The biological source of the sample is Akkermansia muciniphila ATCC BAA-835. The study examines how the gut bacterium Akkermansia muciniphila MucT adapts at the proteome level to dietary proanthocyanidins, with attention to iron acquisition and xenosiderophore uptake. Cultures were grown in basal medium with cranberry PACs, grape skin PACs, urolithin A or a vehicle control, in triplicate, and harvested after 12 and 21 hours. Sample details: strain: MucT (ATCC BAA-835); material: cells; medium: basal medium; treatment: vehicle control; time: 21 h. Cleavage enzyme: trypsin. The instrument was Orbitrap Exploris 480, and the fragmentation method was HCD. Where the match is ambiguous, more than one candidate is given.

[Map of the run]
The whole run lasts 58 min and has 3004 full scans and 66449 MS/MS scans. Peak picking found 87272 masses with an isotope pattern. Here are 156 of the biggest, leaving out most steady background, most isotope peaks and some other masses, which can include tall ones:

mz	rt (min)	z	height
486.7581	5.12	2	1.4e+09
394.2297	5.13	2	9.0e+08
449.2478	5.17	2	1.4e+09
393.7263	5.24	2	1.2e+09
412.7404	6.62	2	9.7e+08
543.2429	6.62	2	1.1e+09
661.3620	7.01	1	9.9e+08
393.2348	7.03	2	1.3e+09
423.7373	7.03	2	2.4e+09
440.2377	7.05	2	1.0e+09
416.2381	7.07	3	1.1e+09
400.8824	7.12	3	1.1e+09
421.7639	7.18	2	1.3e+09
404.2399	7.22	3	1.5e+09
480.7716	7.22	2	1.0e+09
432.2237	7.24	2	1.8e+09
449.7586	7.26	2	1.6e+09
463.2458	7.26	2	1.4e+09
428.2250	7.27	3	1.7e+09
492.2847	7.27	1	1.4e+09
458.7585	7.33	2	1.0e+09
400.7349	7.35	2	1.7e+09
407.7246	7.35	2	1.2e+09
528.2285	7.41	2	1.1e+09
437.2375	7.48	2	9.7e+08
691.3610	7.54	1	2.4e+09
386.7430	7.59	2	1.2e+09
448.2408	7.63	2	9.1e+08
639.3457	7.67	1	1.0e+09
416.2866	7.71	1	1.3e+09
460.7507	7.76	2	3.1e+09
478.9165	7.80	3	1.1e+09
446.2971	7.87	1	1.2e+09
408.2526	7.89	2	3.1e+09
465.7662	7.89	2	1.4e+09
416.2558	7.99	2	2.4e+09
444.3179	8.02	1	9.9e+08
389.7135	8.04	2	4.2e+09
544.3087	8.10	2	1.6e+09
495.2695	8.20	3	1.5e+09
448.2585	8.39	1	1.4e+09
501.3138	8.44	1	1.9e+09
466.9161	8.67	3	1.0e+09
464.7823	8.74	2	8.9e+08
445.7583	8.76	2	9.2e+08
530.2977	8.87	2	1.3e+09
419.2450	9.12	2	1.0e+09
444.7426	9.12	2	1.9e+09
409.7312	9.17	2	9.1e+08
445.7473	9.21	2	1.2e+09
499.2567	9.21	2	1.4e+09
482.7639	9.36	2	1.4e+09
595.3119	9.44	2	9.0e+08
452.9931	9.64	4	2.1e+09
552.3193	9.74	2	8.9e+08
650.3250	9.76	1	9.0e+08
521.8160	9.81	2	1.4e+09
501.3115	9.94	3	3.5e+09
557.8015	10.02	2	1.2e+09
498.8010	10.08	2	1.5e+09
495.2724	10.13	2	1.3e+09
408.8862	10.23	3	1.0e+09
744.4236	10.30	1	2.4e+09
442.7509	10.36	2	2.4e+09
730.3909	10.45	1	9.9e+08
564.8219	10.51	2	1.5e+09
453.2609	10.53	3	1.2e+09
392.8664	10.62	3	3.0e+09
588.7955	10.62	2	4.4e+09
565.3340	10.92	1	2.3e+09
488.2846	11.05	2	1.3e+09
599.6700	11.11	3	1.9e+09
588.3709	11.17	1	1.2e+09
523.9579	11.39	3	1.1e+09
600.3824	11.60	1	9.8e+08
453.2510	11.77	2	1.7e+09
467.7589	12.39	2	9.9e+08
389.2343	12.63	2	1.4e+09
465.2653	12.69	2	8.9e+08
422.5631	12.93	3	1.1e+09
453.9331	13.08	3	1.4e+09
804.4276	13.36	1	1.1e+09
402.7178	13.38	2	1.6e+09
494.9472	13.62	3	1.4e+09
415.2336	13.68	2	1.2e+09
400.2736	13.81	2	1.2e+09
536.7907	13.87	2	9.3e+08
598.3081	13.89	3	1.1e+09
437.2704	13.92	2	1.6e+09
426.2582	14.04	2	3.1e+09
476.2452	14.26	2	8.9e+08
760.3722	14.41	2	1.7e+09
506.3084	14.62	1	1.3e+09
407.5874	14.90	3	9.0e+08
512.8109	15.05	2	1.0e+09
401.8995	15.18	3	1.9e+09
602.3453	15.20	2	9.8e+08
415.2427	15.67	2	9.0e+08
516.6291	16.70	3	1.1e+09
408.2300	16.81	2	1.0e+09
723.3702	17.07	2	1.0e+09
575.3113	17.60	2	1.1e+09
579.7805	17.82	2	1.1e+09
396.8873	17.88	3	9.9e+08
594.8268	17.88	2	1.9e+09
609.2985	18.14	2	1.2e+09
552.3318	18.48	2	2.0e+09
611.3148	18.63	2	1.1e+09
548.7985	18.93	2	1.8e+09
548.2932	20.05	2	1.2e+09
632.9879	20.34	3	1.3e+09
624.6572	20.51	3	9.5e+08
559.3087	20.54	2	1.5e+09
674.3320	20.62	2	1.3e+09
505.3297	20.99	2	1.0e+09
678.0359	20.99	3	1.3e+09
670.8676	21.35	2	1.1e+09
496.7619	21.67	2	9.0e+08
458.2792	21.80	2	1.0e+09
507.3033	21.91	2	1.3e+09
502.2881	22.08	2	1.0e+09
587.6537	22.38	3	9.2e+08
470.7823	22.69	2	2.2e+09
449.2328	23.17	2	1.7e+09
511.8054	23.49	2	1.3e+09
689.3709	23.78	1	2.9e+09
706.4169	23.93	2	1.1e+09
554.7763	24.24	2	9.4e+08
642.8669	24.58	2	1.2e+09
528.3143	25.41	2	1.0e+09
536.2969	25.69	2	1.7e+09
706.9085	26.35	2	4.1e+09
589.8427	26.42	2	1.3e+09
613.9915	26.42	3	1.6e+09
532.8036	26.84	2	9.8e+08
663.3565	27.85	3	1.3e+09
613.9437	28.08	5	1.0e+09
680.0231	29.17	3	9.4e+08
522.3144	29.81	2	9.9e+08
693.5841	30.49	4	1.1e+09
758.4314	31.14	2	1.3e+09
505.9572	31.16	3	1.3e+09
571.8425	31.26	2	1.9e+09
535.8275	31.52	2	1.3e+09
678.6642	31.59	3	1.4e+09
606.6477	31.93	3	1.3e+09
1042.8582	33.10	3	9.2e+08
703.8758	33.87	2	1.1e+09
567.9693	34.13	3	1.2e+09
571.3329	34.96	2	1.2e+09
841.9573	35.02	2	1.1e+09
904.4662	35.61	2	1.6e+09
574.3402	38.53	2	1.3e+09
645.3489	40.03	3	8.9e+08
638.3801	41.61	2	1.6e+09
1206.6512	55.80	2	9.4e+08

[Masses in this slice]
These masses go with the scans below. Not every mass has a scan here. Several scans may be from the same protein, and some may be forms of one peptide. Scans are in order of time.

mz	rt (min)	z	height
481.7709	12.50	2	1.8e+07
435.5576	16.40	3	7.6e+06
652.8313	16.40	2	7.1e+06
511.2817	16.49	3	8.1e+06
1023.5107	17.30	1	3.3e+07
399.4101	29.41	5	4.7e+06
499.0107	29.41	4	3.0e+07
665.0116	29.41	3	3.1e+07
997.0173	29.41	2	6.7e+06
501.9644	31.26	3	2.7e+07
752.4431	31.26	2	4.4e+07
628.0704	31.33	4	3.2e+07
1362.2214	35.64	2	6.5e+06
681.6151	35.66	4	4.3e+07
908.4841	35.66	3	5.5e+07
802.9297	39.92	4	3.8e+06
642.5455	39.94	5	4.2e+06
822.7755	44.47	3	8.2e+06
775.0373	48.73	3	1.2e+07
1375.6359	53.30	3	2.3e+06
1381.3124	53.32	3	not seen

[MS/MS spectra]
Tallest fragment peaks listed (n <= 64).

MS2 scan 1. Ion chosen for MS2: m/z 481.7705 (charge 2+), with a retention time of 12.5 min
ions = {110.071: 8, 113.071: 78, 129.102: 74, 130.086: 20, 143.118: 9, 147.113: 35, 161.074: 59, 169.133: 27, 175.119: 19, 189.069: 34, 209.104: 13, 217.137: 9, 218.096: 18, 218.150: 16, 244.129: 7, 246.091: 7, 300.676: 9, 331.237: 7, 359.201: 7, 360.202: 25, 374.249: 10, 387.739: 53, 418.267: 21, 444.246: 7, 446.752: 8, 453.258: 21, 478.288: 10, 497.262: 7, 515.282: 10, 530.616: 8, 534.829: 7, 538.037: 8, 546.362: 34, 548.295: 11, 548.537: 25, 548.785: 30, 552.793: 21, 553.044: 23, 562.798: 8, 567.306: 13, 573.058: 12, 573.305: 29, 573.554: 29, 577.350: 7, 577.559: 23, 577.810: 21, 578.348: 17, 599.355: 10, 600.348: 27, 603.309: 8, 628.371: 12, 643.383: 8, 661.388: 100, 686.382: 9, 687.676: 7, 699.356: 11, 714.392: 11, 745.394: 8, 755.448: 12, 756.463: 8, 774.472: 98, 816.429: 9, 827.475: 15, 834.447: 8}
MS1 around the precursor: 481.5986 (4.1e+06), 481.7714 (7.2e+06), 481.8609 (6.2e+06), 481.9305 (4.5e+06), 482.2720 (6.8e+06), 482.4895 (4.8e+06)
Proposed peptides: {"GMIDKSLAK": "high"}
Protein: Type II secretion system protein E (Amuc_1585, B2ULL8)
Marked peaks: y_1-H2O at 129.102, y_1-NH3 at 130.086, y_1 at 147.113, a_2 at 161.074, b_2 at 189.069, y_2 at 218.150, int(DK) at 244.129, y_3 at 331.237, y_7(2+) at 387.739, y_4 at 418.267, int(IDKS) at 444.246, y_8(2+) at 453.258, y_5 at 546.362, y_6-H2O at 643.383, y_6 at 661.388, b_7 at 745.394, y_7-H2O at 756.463, y_7 at 774.472, b_8 at 816.429

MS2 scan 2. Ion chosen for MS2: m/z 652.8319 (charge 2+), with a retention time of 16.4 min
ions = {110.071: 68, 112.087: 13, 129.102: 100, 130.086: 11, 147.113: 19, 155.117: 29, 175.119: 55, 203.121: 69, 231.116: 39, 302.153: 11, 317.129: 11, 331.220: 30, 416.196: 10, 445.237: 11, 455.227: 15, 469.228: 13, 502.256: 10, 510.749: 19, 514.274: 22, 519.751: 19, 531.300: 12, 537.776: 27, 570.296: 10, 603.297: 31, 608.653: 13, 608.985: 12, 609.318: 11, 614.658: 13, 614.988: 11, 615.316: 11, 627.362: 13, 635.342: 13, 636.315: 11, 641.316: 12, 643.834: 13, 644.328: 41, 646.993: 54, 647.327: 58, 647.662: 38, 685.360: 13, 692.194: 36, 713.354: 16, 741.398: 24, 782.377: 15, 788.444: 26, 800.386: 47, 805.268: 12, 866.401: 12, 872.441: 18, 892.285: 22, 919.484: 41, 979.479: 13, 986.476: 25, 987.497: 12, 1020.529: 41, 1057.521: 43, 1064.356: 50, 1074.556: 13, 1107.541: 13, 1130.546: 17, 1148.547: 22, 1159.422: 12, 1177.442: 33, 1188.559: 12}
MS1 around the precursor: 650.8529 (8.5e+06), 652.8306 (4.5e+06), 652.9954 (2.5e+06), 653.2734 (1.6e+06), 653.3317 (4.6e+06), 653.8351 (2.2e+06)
Proposed peptides: {"VMANMNIAERR": "high"}
Protein: Type II secretion system protein E (Amuc_1585, B2ULL8)
Marked peaks: Imm-R-NH3 at 112.087, y_1 at 175.119, a_2 at 203.121, b_2 at 231.116, b_3 at 302.153, int(MAN) at 317.129, y_2 at 331.220, b_4 at 416.196, y_7(2+) at 445.237, y_8(2+) at 502.256, y_4-NH3 at 514.274, y_4 at 531.300, y_9(2+) at 537.776, y_10(2+) at 603.297, y_5-NH3 at 627.362, y_6-NH3 at 741.398, y_7-NH3 at 872.441, y_8-NH3 at 986.476, y_9-NH3 at 1057.521, y_9 at 1074.556, b_10 at 1130.546, y_10-NH3 at 1188.559

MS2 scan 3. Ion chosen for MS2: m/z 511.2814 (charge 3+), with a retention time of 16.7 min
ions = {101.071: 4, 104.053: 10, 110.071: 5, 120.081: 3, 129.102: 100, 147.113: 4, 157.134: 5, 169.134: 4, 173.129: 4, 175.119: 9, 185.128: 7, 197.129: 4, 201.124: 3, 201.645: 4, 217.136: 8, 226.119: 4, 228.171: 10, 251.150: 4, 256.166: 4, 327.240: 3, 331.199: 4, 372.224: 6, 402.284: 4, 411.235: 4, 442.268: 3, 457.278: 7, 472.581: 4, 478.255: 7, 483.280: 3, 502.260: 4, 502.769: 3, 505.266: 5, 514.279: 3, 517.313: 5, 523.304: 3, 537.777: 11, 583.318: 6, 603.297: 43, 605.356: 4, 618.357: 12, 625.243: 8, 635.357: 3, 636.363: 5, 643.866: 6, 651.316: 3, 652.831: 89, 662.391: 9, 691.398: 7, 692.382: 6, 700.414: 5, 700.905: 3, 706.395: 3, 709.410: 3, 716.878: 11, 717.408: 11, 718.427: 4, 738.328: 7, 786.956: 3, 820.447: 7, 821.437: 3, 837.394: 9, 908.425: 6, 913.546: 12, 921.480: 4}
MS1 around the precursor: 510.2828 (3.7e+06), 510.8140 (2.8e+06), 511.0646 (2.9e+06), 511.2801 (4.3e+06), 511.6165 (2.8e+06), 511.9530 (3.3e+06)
Compared with scan 2, this peptide measures about 227.17 Da heavier. Shared peaks include that scan's y_1, y_8(2+), y_9(2+) and y_10(2+).
Proposed peptides: {"VKVMANMNIAERR": "fairly high"}
Protein: Type II secretion system protein E (Amuc_1585, B2ULL8)
Marked peaks: Imm-M at 104.053, y_1 at 175.119, b_2 at 228.171, b_3 at 327.240, y_12(3+) at 478.255, y_8(2+) at 502.260, y_4-NH3 at 514.279, y_9(2+) at 537.777, y_10(2+) at 603.297, y_11(2+) at 652.831, y_12(2+) at 716.878
Probable second peptide in the scan: VKIKFTPQGKPVVTDVKR (4+), giving y_3 at 402.284, y_4 at 517.313, y_5 at 618.357, y_8 at 913.546

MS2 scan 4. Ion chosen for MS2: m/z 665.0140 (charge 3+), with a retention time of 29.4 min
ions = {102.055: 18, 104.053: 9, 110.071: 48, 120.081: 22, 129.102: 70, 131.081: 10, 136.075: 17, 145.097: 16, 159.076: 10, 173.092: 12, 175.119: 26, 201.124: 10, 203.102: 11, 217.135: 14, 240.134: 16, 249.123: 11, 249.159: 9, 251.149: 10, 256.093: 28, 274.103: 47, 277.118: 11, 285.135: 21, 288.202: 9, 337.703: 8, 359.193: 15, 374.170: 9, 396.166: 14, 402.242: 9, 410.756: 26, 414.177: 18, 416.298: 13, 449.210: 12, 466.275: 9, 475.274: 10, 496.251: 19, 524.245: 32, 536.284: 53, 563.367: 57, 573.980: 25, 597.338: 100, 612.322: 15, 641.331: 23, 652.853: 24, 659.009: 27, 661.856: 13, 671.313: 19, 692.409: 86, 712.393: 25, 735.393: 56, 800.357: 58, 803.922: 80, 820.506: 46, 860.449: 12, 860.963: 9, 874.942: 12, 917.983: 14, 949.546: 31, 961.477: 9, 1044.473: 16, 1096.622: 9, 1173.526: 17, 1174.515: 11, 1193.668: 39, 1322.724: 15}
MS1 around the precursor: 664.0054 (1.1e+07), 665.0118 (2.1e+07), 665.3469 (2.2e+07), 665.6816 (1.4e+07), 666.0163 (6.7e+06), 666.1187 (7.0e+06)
Proposed peptides: {"ASDIHFEPFEKEFKIR": "high"}
Protein: Type II secretion system protein E (Amuc_1585, B2ULL8)
Marked peaks: Imm-E at 102.055, Imm-H at 110.071, Imm-F at 120.081, a_2 at 131.081, b_2 at 159.076, y_1 at 175.119, int(FE-CO) at 249.123, int(IH) at 251.149, b_3-H2O at 256.093, b_3 at 274.103, int(FE) at 277.118, int(HF) at 285.135, y_2 at 288.202, y_5-H2O(2+) at 337.703, int(FEP) at 374.170, int(HFE-H2O) at 396.166, y_6-NH3(2+) at 402.242, y_6(2+) at 410.756, int(HFE) at 414.177, y_3 at 416.298, b_8(2+) at 449.210, y_7-H2O(2+) at 466.275, y_7(2+) at 475.274, a_5 at 496.251, b_5 at 524.245, y_4 at 563.367, y_13(3+) at 573.980, y_9(2+) at 597.338, y_14(3+) at 612.322, y_15(3+) at 641.331, y_10-H2O(2+) at 652.853, parent-H2O(3+) at 659.009, y_10(2+) at 661.856, b_6 at 671.313, y_5 at 692.409, y_11(2+) at 735.393, b_7 at 800.357, y_12(2+) at 803.922, y_6 at 820.506, y_14(2+) at 917.983, y_7 at 949.546, b_9 at 1044.473, y_8 at 1096.622, b_10 at 1173.526, y_9 at 1193.668

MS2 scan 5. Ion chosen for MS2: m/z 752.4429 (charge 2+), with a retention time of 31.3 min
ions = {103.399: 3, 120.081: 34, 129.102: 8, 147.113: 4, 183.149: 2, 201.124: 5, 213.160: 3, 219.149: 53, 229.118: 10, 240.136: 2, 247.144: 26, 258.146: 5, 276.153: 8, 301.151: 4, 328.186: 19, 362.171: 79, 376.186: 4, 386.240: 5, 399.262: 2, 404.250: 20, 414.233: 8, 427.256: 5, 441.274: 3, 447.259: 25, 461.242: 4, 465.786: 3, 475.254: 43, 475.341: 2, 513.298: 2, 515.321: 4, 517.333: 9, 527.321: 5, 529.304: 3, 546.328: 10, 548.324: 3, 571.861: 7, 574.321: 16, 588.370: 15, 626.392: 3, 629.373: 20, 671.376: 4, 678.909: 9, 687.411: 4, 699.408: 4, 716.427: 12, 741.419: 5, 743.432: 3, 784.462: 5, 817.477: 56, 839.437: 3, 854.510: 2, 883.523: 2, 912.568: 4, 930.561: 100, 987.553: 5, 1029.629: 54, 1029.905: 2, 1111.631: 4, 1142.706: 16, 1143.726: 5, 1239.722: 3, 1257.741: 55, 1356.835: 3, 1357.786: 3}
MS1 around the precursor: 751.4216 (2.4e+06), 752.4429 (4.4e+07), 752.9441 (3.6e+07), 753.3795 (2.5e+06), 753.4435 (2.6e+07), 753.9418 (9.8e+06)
Proposed peptides: {"FVDLVITQAIKEK": "high"}
Protein: Type II secretion system protein E (Amuc_1585, B2ULL8)
Marked peaks: Imm-F at 120.081, y_1-H2O at 129.102, y_1 at 147.113, int(DL-CO) at 201.124, int(LV) at 213.160, a_2 at 219.149, int(DL) at 229.118, b_2 at 247.144, y_2-H2O at 258.146, y_2 at 276.153, int(TQA) at 301.151, int(VDL) at 328.186, b_3 at 362.171, y_3-H2O at 386.240, y_3 at 404.250, int(ITQA) at 414.233, int(VDLV) at 427.256, a_4 at 447.259, y_8(2+) at 465.786, b_4 at 475.254, y_9(2+) at 515.321, y_4 at 517.333, a_5 at 546.328, y_10(2+) at 571.861, b_5 at 574.321, y_5 at 588.370, y_11(2+) at 629.373, y_12(2+) at 678.909, b_6 at 687.411, y_6-NH3 at 699.408, y_6 at 716.427, parent-H2O(2+) at 743.432, y_7 at 817.477, y_8 at 930.561, b_9 at 987.553, y_9 at 1029.629, y_10 at 1142.706, y_11-H2O at 1239.722, y_11 at 1257.741, b_12 at 1357.786

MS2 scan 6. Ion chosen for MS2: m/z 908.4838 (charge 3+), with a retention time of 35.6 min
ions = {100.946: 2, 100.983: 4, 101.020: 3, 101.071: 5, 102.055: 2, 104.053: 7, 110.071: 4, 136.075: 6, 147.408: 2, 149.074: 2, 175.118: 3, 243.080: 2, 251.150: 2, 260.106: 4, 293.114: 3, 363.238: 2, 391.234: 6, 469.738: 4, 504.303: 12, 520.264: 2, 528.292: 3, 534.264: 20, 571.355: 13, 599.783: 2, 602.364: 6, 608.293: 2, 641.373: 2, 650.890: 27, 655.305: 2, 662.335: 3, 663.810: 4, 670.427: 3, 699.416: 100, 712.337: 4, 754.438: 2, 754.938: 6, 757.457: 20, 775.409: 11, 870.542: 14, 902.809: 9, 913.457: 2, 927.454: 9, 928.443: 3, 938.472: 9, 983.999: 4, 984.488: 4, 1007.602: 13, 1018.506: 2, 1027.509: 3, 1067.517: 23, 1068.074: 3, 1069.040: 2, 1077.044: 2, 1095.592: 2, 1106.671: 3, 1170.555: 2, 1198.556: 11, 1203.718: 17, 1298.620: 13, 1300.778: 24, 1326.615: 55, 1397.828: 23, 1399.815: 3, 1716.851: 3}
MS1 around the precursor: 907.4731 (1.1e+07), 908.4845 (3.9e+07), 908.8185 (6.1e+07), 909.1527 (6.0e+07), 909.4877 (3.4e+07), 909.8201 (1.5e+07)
Proposed peptides: {"YRVDGALYEMQPPPVHLSVPVISR": "high"}
Protein: Type II secretion system protein E (Amuc_1585, B2ULL8)
Marked peaks: Imm-Q at 101.071, Imm-E at 102.055, Imm-M at 104.053, Imm-H at 110.071, Imm-Y at 136.075, y_1 at 175.118, int(HL) at 251.150, int(MQ) at 260.106, int(YE) at 293.114, int(PPPV) at 391.234, b_8(2+) at 469.738, y_9(2+) at 504.303, int(PPPVH) at 528.292, b_4 at 534.264, y_5 at 571.355, b_10(2+) at 599.783, y_11(2+) at 602.364, int(PPPVHL) at 641.373, y_12(2+) at 650.890, b_11-NH3(2+) at 655.305, b_11(2+) at 663.810, y_6 at 670.427, y_13(2+) at 699.416, b_12(2+) at 712.337, y_14-H2O(2+) at 754.438, y_14-NH3(2+) at 754.938, y_7 at 757.457, b_7 at 775.409, y_8 at 870.542, parent-NH3(3+) at 902.809, b_16(2+) at 927.454, b_8 at 938.472, b_17(2+) at 983.999, y_9 at 1007.602, b_18-H2O(2+) at 1018.506, b_18(2+) at 1027.509, b_9 at 1067.517, b_19(2+) at 1077.044, y_20(2+) at 1095.592, y_10 at 1106.671, a_10 at 1170.555, b_10 at 1198.556, y_11 at 1203.718, a_11 at 1298.620, y_12 at 1300.778, b_11 at 1326.615, y_13 at 1397.828, b_15 at 1716.851

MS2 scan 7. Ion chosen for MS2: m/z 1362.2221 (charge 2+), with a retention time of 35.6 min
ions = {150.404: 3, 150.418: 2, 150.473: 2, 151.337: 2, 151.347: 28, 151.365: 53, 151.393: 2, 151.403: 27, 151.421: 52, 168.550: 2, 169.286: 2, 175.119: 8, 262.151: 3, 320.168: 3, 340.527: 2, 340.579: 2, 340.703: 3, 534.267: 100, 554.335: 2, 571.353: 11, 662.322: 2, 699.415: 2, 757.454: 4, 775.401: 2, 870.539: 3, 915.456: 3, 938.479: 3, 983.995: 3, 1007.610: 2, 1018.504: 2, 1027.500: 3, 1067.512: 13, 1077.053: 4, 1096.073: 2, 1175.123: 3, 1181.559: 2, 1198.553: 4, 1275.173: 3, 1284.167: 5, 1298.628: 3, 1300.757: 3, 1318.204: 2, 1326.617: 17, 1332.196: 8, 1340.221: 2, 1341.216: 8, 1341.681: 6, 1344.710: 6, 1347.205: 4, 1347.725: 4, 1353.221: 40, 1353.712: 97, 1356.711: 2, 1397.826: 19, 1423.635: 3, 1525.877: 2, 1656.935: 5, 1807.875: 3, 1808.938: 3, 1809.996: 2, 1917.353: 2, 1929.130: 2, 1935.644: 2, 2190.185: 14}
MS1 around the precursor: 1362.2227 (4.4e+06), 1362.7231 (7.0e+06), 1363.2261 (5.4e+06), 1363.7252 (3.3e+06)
The same neutral mass as scan 6, in a different charge state and at about the same time. Recurring here: scan 6's y_1, y_5, y_7, y_8, y_9, y_12, y_13 and y_13(2+).
Proposed peptides: {"YRVDGALYEMQPPPVHLSVPVISR": "high"}
Protein: Type II secretion system protein E (Amuc_1585, B2ULL8)
Marked peaks: y_1 at 175.119, y_2 at 262.151, b_2 at 320.168, b_4 at 534.267, y_5-NH3 at 554.335, y_5 at 571.353, b_6 at 662.322, y_13(2+) at 699.415, y_7 at 757.454, b_7 at 775.401, y_8 at 870.539, b_8 at 938.479, b_17(2+) at 983.995, y_9 at 1007.610, b_18-H2O(2+) at 1018.504, b_18(2+) at 1027.500, b_9 at 1067.512, b_19(2+) at 1077.053, b_21(2+) at 1175.123, b_10 at 1198.553, b_23(2+) at 1275.173, y_12 at 1300.757, b_11 at 1326.617, parent-H2O(2+) at 1353.221, parent-NH3(2+) at 1353.712, y_13 at 1397.826, y_14 at 1525.877, y_15 at 1656.935, y_20 at 2190.185

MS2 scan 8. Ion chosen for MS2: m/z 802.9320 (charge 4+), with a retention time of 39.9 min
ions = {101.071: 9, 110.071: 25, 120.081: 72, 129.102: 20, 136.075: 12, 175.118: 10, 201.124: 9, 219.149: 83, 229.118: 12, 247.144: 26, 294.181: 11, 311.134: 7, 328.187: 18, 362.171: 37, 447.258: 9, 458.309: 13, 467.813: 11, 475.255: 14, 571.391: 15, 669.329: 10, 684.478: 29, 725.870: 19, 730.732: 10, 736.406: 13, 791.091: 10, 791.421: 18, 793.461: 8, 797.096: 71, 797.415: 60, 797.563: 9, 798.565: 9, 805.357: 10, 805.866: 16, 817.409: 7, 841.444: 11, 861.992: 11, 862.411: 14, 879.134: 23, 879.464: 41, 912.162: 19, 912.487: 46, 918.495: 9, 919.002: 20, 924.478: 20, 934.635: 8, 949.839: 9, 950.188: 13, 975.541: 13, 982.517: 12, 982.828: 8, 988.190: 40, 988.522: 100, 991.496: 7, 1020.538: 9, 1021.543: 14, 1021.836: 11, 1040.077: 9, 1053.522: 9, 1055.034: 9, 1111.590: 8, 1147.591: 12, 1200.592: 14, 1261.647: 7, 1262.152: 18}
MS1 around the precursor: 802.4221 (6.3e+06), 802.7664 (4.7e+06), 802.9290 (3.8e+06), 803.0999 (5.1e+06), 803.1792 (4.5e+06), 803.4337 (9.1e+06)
Relative to scan 5, this peptide measures about 1704.83 Da heavier. Recurring here: that scan's b_2, b_3 and b_4.
Proposed peptides: {"FVDLVITQAIKEKASDIHFEPFEKEFK": "high"}
Protein: Type II secretion system protein E (Amuc_1585, B2ULL8)
Marked peaks: Imm-Q at 101.071, Imm-H at 110.071, Imm-F at 120.081, y_1-H2O at 129.102, a_2 at 219.149, b_2 at 247.144, y_2 at 294.181, int(VDL) at 328.187, b_3 at 362.171, a_4 at 447.258, b_4 at 475.255, y_10(2+) at 669.329, y_11(2+) at 725.870, y_21(3+) at 841.444, y_14(2+) at 862.411, y_22(3+) at 879.134, y_22(3+) M+1 at 879.464, y_23(3+) at 912.162, y_7 at 924.478, y_24(3+) at 949.839, y_25(3+) at 988.190, y_25(3+) M+1 at 988.522, b_26(3+) at 1021.543, y_8 at 1053.522, y_17(2+) at 1055.034, y_18(2+) at 1111.590, y_9 at 1200.592, y_21(2+) at 1261.647, y_21(2+) M+1 at 1262.152

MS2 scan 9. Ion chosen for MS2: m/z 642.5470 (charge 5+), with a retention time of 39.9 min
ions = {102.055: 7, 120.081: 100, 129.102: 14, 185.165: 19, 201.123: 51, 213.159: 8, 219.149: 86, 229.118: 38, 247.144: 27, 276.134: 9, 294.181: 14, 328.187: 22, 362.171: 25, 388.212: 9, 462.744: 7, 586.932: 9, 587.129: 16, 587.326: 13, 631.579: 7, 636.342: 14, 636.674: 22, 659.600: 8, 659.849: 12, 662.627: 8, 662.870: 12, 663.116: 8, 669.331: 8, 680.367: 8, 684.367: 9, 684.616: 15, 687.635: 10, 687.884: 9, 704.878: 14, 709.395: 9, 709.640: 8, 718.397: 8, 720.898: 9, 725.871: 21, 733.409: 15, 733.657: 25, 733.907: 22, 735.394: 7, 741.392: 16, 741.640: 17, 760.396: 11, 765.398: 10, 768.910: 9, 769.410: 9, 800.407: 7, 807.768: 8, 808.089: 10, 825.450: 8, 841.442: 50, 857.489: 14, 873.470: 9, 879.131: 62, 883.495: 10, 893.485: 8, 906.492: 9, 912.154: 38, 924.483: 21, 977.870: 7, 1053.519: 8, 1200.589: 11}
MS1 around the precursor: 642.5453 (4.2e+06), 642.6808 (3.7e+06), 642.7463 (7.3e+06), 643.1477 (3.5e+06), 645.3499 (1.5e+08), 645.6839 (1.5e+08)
Same neutral mass as scan 8, at another charge and at about the same time. Recurring here: scan 8's y_7, y_8, y_9, y_10(2+), y_11(2+), y_21(3+), y_22(3+) and y_23(3+).
Proposed peptides: {"FVDLVITQAIKEKASDIHFEPFEKEFK": "high"}
Protein: Type II secretion system protein E (Amuc_1585, B2ULL8)
Marked peaks: Imm-E at 102.055, Imm-F at 120.081, y_1-H2O at 129.102, int(LV-CO) at 185.165, int(DL-CO) at 201.123, int(LV) at 213.159, a_2 at 219.149, int(DL) at 229.118, b_2 at 247.144, y_2 at 294.181, int(VDL) at 328.187, b_3 at 362.171, y_7(2+) at 462.744, y_10(2+) at 669.331, y_5 at 680.367, y_11(2+) at 725.871, y_18(3+) at 741.392, y_21(3+) at 841.442, y_22(3+) at 879.131, y_23(3+) at 912.154, y_7 at 924.483, y_8 at 1053.519, y_9 at 1200.589

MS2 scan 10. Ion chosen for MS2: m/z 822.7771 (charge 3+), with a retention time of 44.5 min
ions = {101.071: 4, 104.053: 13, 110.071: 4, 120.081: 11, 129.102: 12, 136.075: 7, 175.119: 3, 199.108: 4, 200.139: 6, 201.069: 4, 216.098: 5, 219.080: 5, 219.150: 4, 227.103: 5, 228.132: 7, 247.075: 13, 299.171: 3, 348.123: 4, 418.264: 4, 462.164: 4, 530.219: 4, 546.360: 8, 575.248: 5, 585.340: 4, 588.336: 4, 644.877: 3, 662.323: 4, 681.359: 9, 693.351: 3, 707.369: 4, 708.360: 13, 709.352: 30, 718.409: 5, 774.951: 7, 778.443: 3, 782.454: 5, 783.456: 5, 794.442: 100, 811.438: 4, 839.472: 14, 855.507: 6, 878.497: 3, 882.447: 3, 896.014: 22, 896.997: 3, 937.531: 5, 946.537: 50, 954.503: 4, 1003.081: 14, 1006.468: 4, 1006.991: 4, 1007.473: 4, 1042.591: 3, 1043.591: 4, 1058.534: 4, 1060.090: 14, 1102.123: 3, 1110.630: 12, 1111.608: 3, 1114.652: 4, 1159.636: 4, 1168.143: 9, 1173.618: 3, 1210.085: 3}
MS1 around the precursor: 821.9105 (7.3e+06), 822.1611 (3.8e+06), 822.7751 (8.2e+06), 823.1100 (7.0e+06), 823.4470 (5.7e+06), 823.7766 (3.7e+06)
Proposed peptides: {"MDTNLTLELFIGRGMIDKSLAK": "high"}
Protein: Type II secretion system protein E (Amuc_1585, B2ULL8)
Marked peaks: Imm-M at 104.053, Imm-F at 120.081, y_1-H2O at 129.102, y_2-H2O at 200.139, int(TN) at 216.098, a_2 at 219.080, int(NL) at 228.132, b_2 at 247.075, b_3 at 348.123, y_4 at 418.264, b_4 at 462.164, y_5 at 546.360, b_5 at 575.248, y_11(2+) at 588.336, y_12(2+) at 644.877, y_13(2+) at 718.409, y_14(2+) at 774.951, y_15(2+) at 839.472, y_16(2+) at 896.014, y_17-H2O(2+) at 937.531, y_17(2+) at 946.537, y_18(2+) at 1003.081, y_19(2+) at 1060.090, y_20-NH3(2+) at 1102.123, y_20(2+) at 1110.630, y_21-NH3(2+) at 1159.636, y_21(2+) at 1168.143

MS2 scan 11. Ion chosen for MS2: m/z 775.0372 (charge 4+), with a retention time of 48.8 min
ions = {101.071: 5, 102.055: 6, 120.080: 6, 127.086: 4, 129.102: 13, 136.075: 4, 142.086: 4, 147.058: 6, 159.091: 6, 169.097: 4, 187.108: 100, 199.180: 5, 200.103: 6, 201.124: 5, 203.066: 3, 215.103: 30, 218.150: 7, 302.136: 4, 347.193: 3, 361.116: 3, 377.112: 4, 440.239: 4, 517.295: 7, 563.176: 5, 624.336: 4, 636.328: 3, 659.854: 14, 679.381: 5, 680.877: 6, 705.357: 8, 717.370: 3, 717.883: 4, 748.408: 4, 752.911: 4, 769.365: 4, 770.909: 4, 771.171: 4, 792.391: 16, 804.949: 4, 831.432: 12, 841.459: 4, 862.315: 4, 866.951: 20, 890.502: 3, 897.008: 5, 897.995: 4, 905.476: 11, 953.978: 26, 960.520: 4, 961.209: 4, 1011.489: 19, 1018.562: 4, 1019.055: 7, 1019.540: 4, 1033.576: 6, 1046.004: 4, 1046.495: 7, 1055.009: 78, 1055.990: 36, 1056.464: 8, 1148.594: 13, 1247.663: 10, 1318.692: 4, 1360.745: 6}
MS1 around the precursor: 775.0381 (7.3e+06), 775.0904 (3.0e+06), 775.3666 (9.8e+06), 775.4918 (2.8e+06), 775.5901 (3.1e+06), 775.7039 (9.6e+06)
Proposed peptides: no confident match

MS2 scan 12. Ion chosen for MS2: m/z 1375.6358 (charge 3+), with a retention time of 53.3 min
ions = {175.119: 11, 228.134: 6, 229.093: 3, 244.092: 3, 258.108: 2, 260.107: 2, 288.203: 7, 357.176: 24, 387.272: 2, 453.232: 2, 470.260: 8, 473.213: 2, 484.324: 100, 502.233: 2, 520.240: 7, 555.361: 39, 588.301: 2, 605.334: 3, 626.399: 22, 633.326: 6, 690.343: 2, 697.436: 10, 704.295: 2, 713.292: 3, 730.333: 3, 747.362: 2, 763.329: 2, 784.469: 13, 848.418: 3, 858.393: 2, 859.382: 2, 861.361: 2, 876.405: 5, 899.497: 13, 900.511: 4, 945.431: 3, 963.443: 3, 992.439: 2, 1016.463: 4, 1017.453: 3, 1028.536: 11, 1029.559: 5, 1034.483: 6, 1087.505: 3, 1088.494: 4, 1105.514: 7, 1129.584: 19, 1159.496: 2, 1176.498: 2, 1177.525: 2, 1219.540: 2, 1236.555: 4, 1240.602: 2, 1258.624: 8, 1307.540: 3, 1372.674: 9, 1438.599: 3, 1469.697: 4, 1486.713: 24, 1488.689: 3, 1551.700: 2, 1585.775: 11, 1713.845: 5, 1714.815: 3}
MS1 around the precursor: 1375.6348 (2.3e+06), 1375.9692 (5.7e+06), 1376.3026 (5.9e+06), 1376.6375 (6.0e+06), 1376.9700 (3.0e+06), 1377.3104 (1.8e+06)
Proposed peptides: {"INELYGGESAAMSDLMQELNNMQVNNETEDSAAAPVIR": "high"}
Protein: Type II secretion system protein E (Amuc_1585, B2ULL8)
Marked peaks: y_1 at 175.119, b_2 at 228.134, int(NN) at 229.093, int(NE) at 244.092, int(QE) at 258.108, int(MQ) at 260.107, y_2 at 288.203, b_3 at 357.176, y_3 at 387.272, b_4-NH3 at 453.232, b_4 at 470.260, y_4 at 484.324, int(LMQE) at 502.233, int(NELY) at 520.240, y_5 at 555.361, y_6 at 626.399, b_5 at 633.326, b_6 at 690.343, y_7 at 697.436, b_7 at 747.362, y_8 at 784.469, y_16-H2O(2+) at 848.418, b_8-H2O at 858.393, b_8-NH3 at 859.382, b_8 at 876.405, y_9 at 899.497, b_9-H2O at 945.431, b_9 at 963.443, b_10-H2O at 1016.463, b_10-NH3 at 1017.453, y_10 at 1028.536, b_10 at 1034.483, b_11-H2O at 1087.505, b_11-NH3 at 1088.494, b_11 at 1105.514, y_11 at 1129.584, b_12-NH3 at 1219.540, b_12 at 1236.555, y_12 at 1258.624, y_13 at 1372.674, y_14-NH3 at 1469.697, y_14 at 1486.713, b_15 at 1551.700, y_15 at 1585.775, y_16 at 1713.845

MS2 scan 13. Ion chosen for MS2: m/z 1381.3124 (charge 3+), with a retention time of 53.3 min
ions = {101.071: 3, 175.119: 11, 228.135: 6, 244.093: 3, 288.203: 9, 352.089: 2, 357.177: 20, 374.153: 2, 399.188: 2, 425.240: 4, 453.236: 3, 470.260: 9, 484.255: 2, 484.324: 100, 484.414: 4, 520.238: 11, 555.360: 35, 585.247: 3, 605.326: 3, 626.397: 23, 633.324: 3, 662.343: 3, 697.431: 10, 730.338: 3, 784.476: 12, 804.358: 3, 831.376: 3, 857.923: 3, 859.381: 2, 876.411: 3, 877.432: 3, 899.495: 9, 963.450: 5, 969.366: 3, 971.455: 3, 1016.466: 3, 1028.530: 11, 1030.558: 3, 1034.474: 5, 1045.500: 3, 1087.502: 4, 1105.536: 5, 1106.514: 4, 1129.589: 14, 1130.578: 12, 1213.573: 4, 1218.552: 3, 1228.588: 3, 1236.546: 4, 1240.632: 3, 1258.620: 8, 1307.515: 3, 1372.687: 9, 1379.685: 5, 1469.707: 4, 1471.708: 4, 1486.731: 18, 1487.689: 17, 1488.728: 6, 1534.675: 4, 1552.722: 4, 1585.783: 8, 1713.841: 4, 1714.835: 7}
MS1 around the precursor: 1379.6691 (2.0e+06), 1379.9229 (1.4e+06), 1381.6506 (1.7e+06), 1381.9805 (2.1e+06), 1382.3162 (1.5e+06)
Proposed peptides: {"INELYGGESAAMSDLMQELNNM(ox)QVNNETEDSAAAPVIR picked at isotope +1": "low", "INELYGGESAAMSDLM(ox)QELNNMQVNNETEDSAAAPVIR picked at isotope +1": "low"}
The doubt is over which residue is modified.
Protein: Type II secretion system protein E (Amuc_1585, B2ULL8), if the peptide is right
Marked peaks, assuming the first: Imm-Q at 101.071, y_1 at 175.119, b_2 at 228.135, int(NE) at 244.093, y_2 at 288.203, b_3 at 357.177, b_4-NH3 at 453.236, b_4 at 470.260, y_4 at 484.324, int(NELY) at 520.238, y_5 at 555.360, a_5 at 605.326, y_6 at 626.397, b_5 at 633.324, y_7 at 697.431, b_7-NH3 at 730.338, y_8 at 784.476, b_8-NH3 at 859.381, b_8 at 876.411, y_9 at 899.495, b_9 at 963.450, b_10-H2O at 1016.466, y_10 at 1028.530, b_10 at 1034.474, b_11-H2O at 1087.502, b_11 at 1105.536, y_11 at 1129.589, b_12-H2O at 1218.552, b_12 at 1236.546, y_12-H2O at 1240.632, y_12 at 1258.620, y_13 at 1372.687, y_14-NH3 at 1469.707, y_14 at 1486.731, b_15-NH3 at 1534.675, y_15 at 1585.783, y_16 at 1713.841, y_16 M+1 at 1714.835

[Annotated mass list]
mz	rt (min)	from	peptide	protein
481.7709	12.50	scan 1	GMIDKSLAK	Type II secretion system protein E (B2ULL8)
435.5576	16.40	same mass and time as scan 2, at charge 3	VMANMNIAERR	Type II secretion system protein E (B2ULL8)
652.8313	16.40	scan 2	VMANMNIAERR	Type II secretion system protein E (B2ULL8)
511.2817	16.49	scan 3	VKVMANMNIAERR	Type II secretion system protein E (B2ULL8)
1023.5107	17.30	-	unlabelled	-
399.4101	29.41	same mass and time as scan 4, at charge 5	ASDIHFEPFEKEFKIR	Type II secretion system protein E (B2ULL8)
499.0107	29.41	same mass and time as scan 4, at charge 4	ASDIHFEPFEKEFKIR	Type II secretion system protein E (B2ULL8)
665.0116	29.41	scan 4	ASDIHFEPFEKEFKIR	Type II secretion system protein E (B2ULL8)
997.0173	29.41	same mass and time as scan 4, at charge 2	ASDIHFEPFEKEFKIR	Type II secretion system protein E (B2ULL8)
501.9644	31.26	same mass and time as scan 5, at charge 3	FVDLVITQAIKEK	Type II secretion system protein E (B2ULL8)
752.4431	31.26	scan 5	FVDLVITQAIKEK	Type II secretion system protein E (B2ULL8)
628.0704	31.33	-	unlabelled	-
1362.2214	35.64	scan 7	YRVDGALYEMQPPPVHLSVPVISR	Type II secretion system protein E (B2ULL8)
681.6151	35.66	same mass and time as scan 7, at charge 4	YRVDGALYEMQPPPVHLSVPVISR	Type II secretion system protein E (B2ULL8)
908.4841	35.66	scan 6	YRVDGALYEMQPPPVHLSVPVISR	Type II secretion system protein E (B2ULL8)
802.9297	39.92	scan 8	FVDLVITQAIKEKASDIHFEPFEKEFK	Type II secretion system protein E (B2ULL8)
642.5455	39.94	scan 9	FVDLVITQAIKEKASDIHFEPFEKEFK	Type II secretion system protein E (B2ULL8)
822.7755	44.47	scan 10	MDTNLTLELFIGRGMIDKSLAK	Type II secretion system protein E (B2ULL8)
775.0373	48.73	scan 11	unlabelled	-
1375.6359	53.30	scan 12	INELYGGESAAMSDLMQELNNMQVNNETEDSAAAPVIR	Type II secretion system protein E (B2ULL8)
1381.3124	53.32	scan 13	INELYGGESAAMSDLMQELNNM(ox)QVNNETEDSAAAPVIR picked at isotope +1 (only a guess)	Type II secretion system protein E (B2ULL8), if the peptide is right

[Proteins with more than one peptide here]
- Scans 1, 2, 3, 4, 5, 6, 7, 8, 9, 10 and 12: 9 peptides of Type II secretion system protein E (Amuc_1585, B2ULL8). These scans cover residues 1-22 and 137-240 of its 552 residues. Scan 13 may belong here too.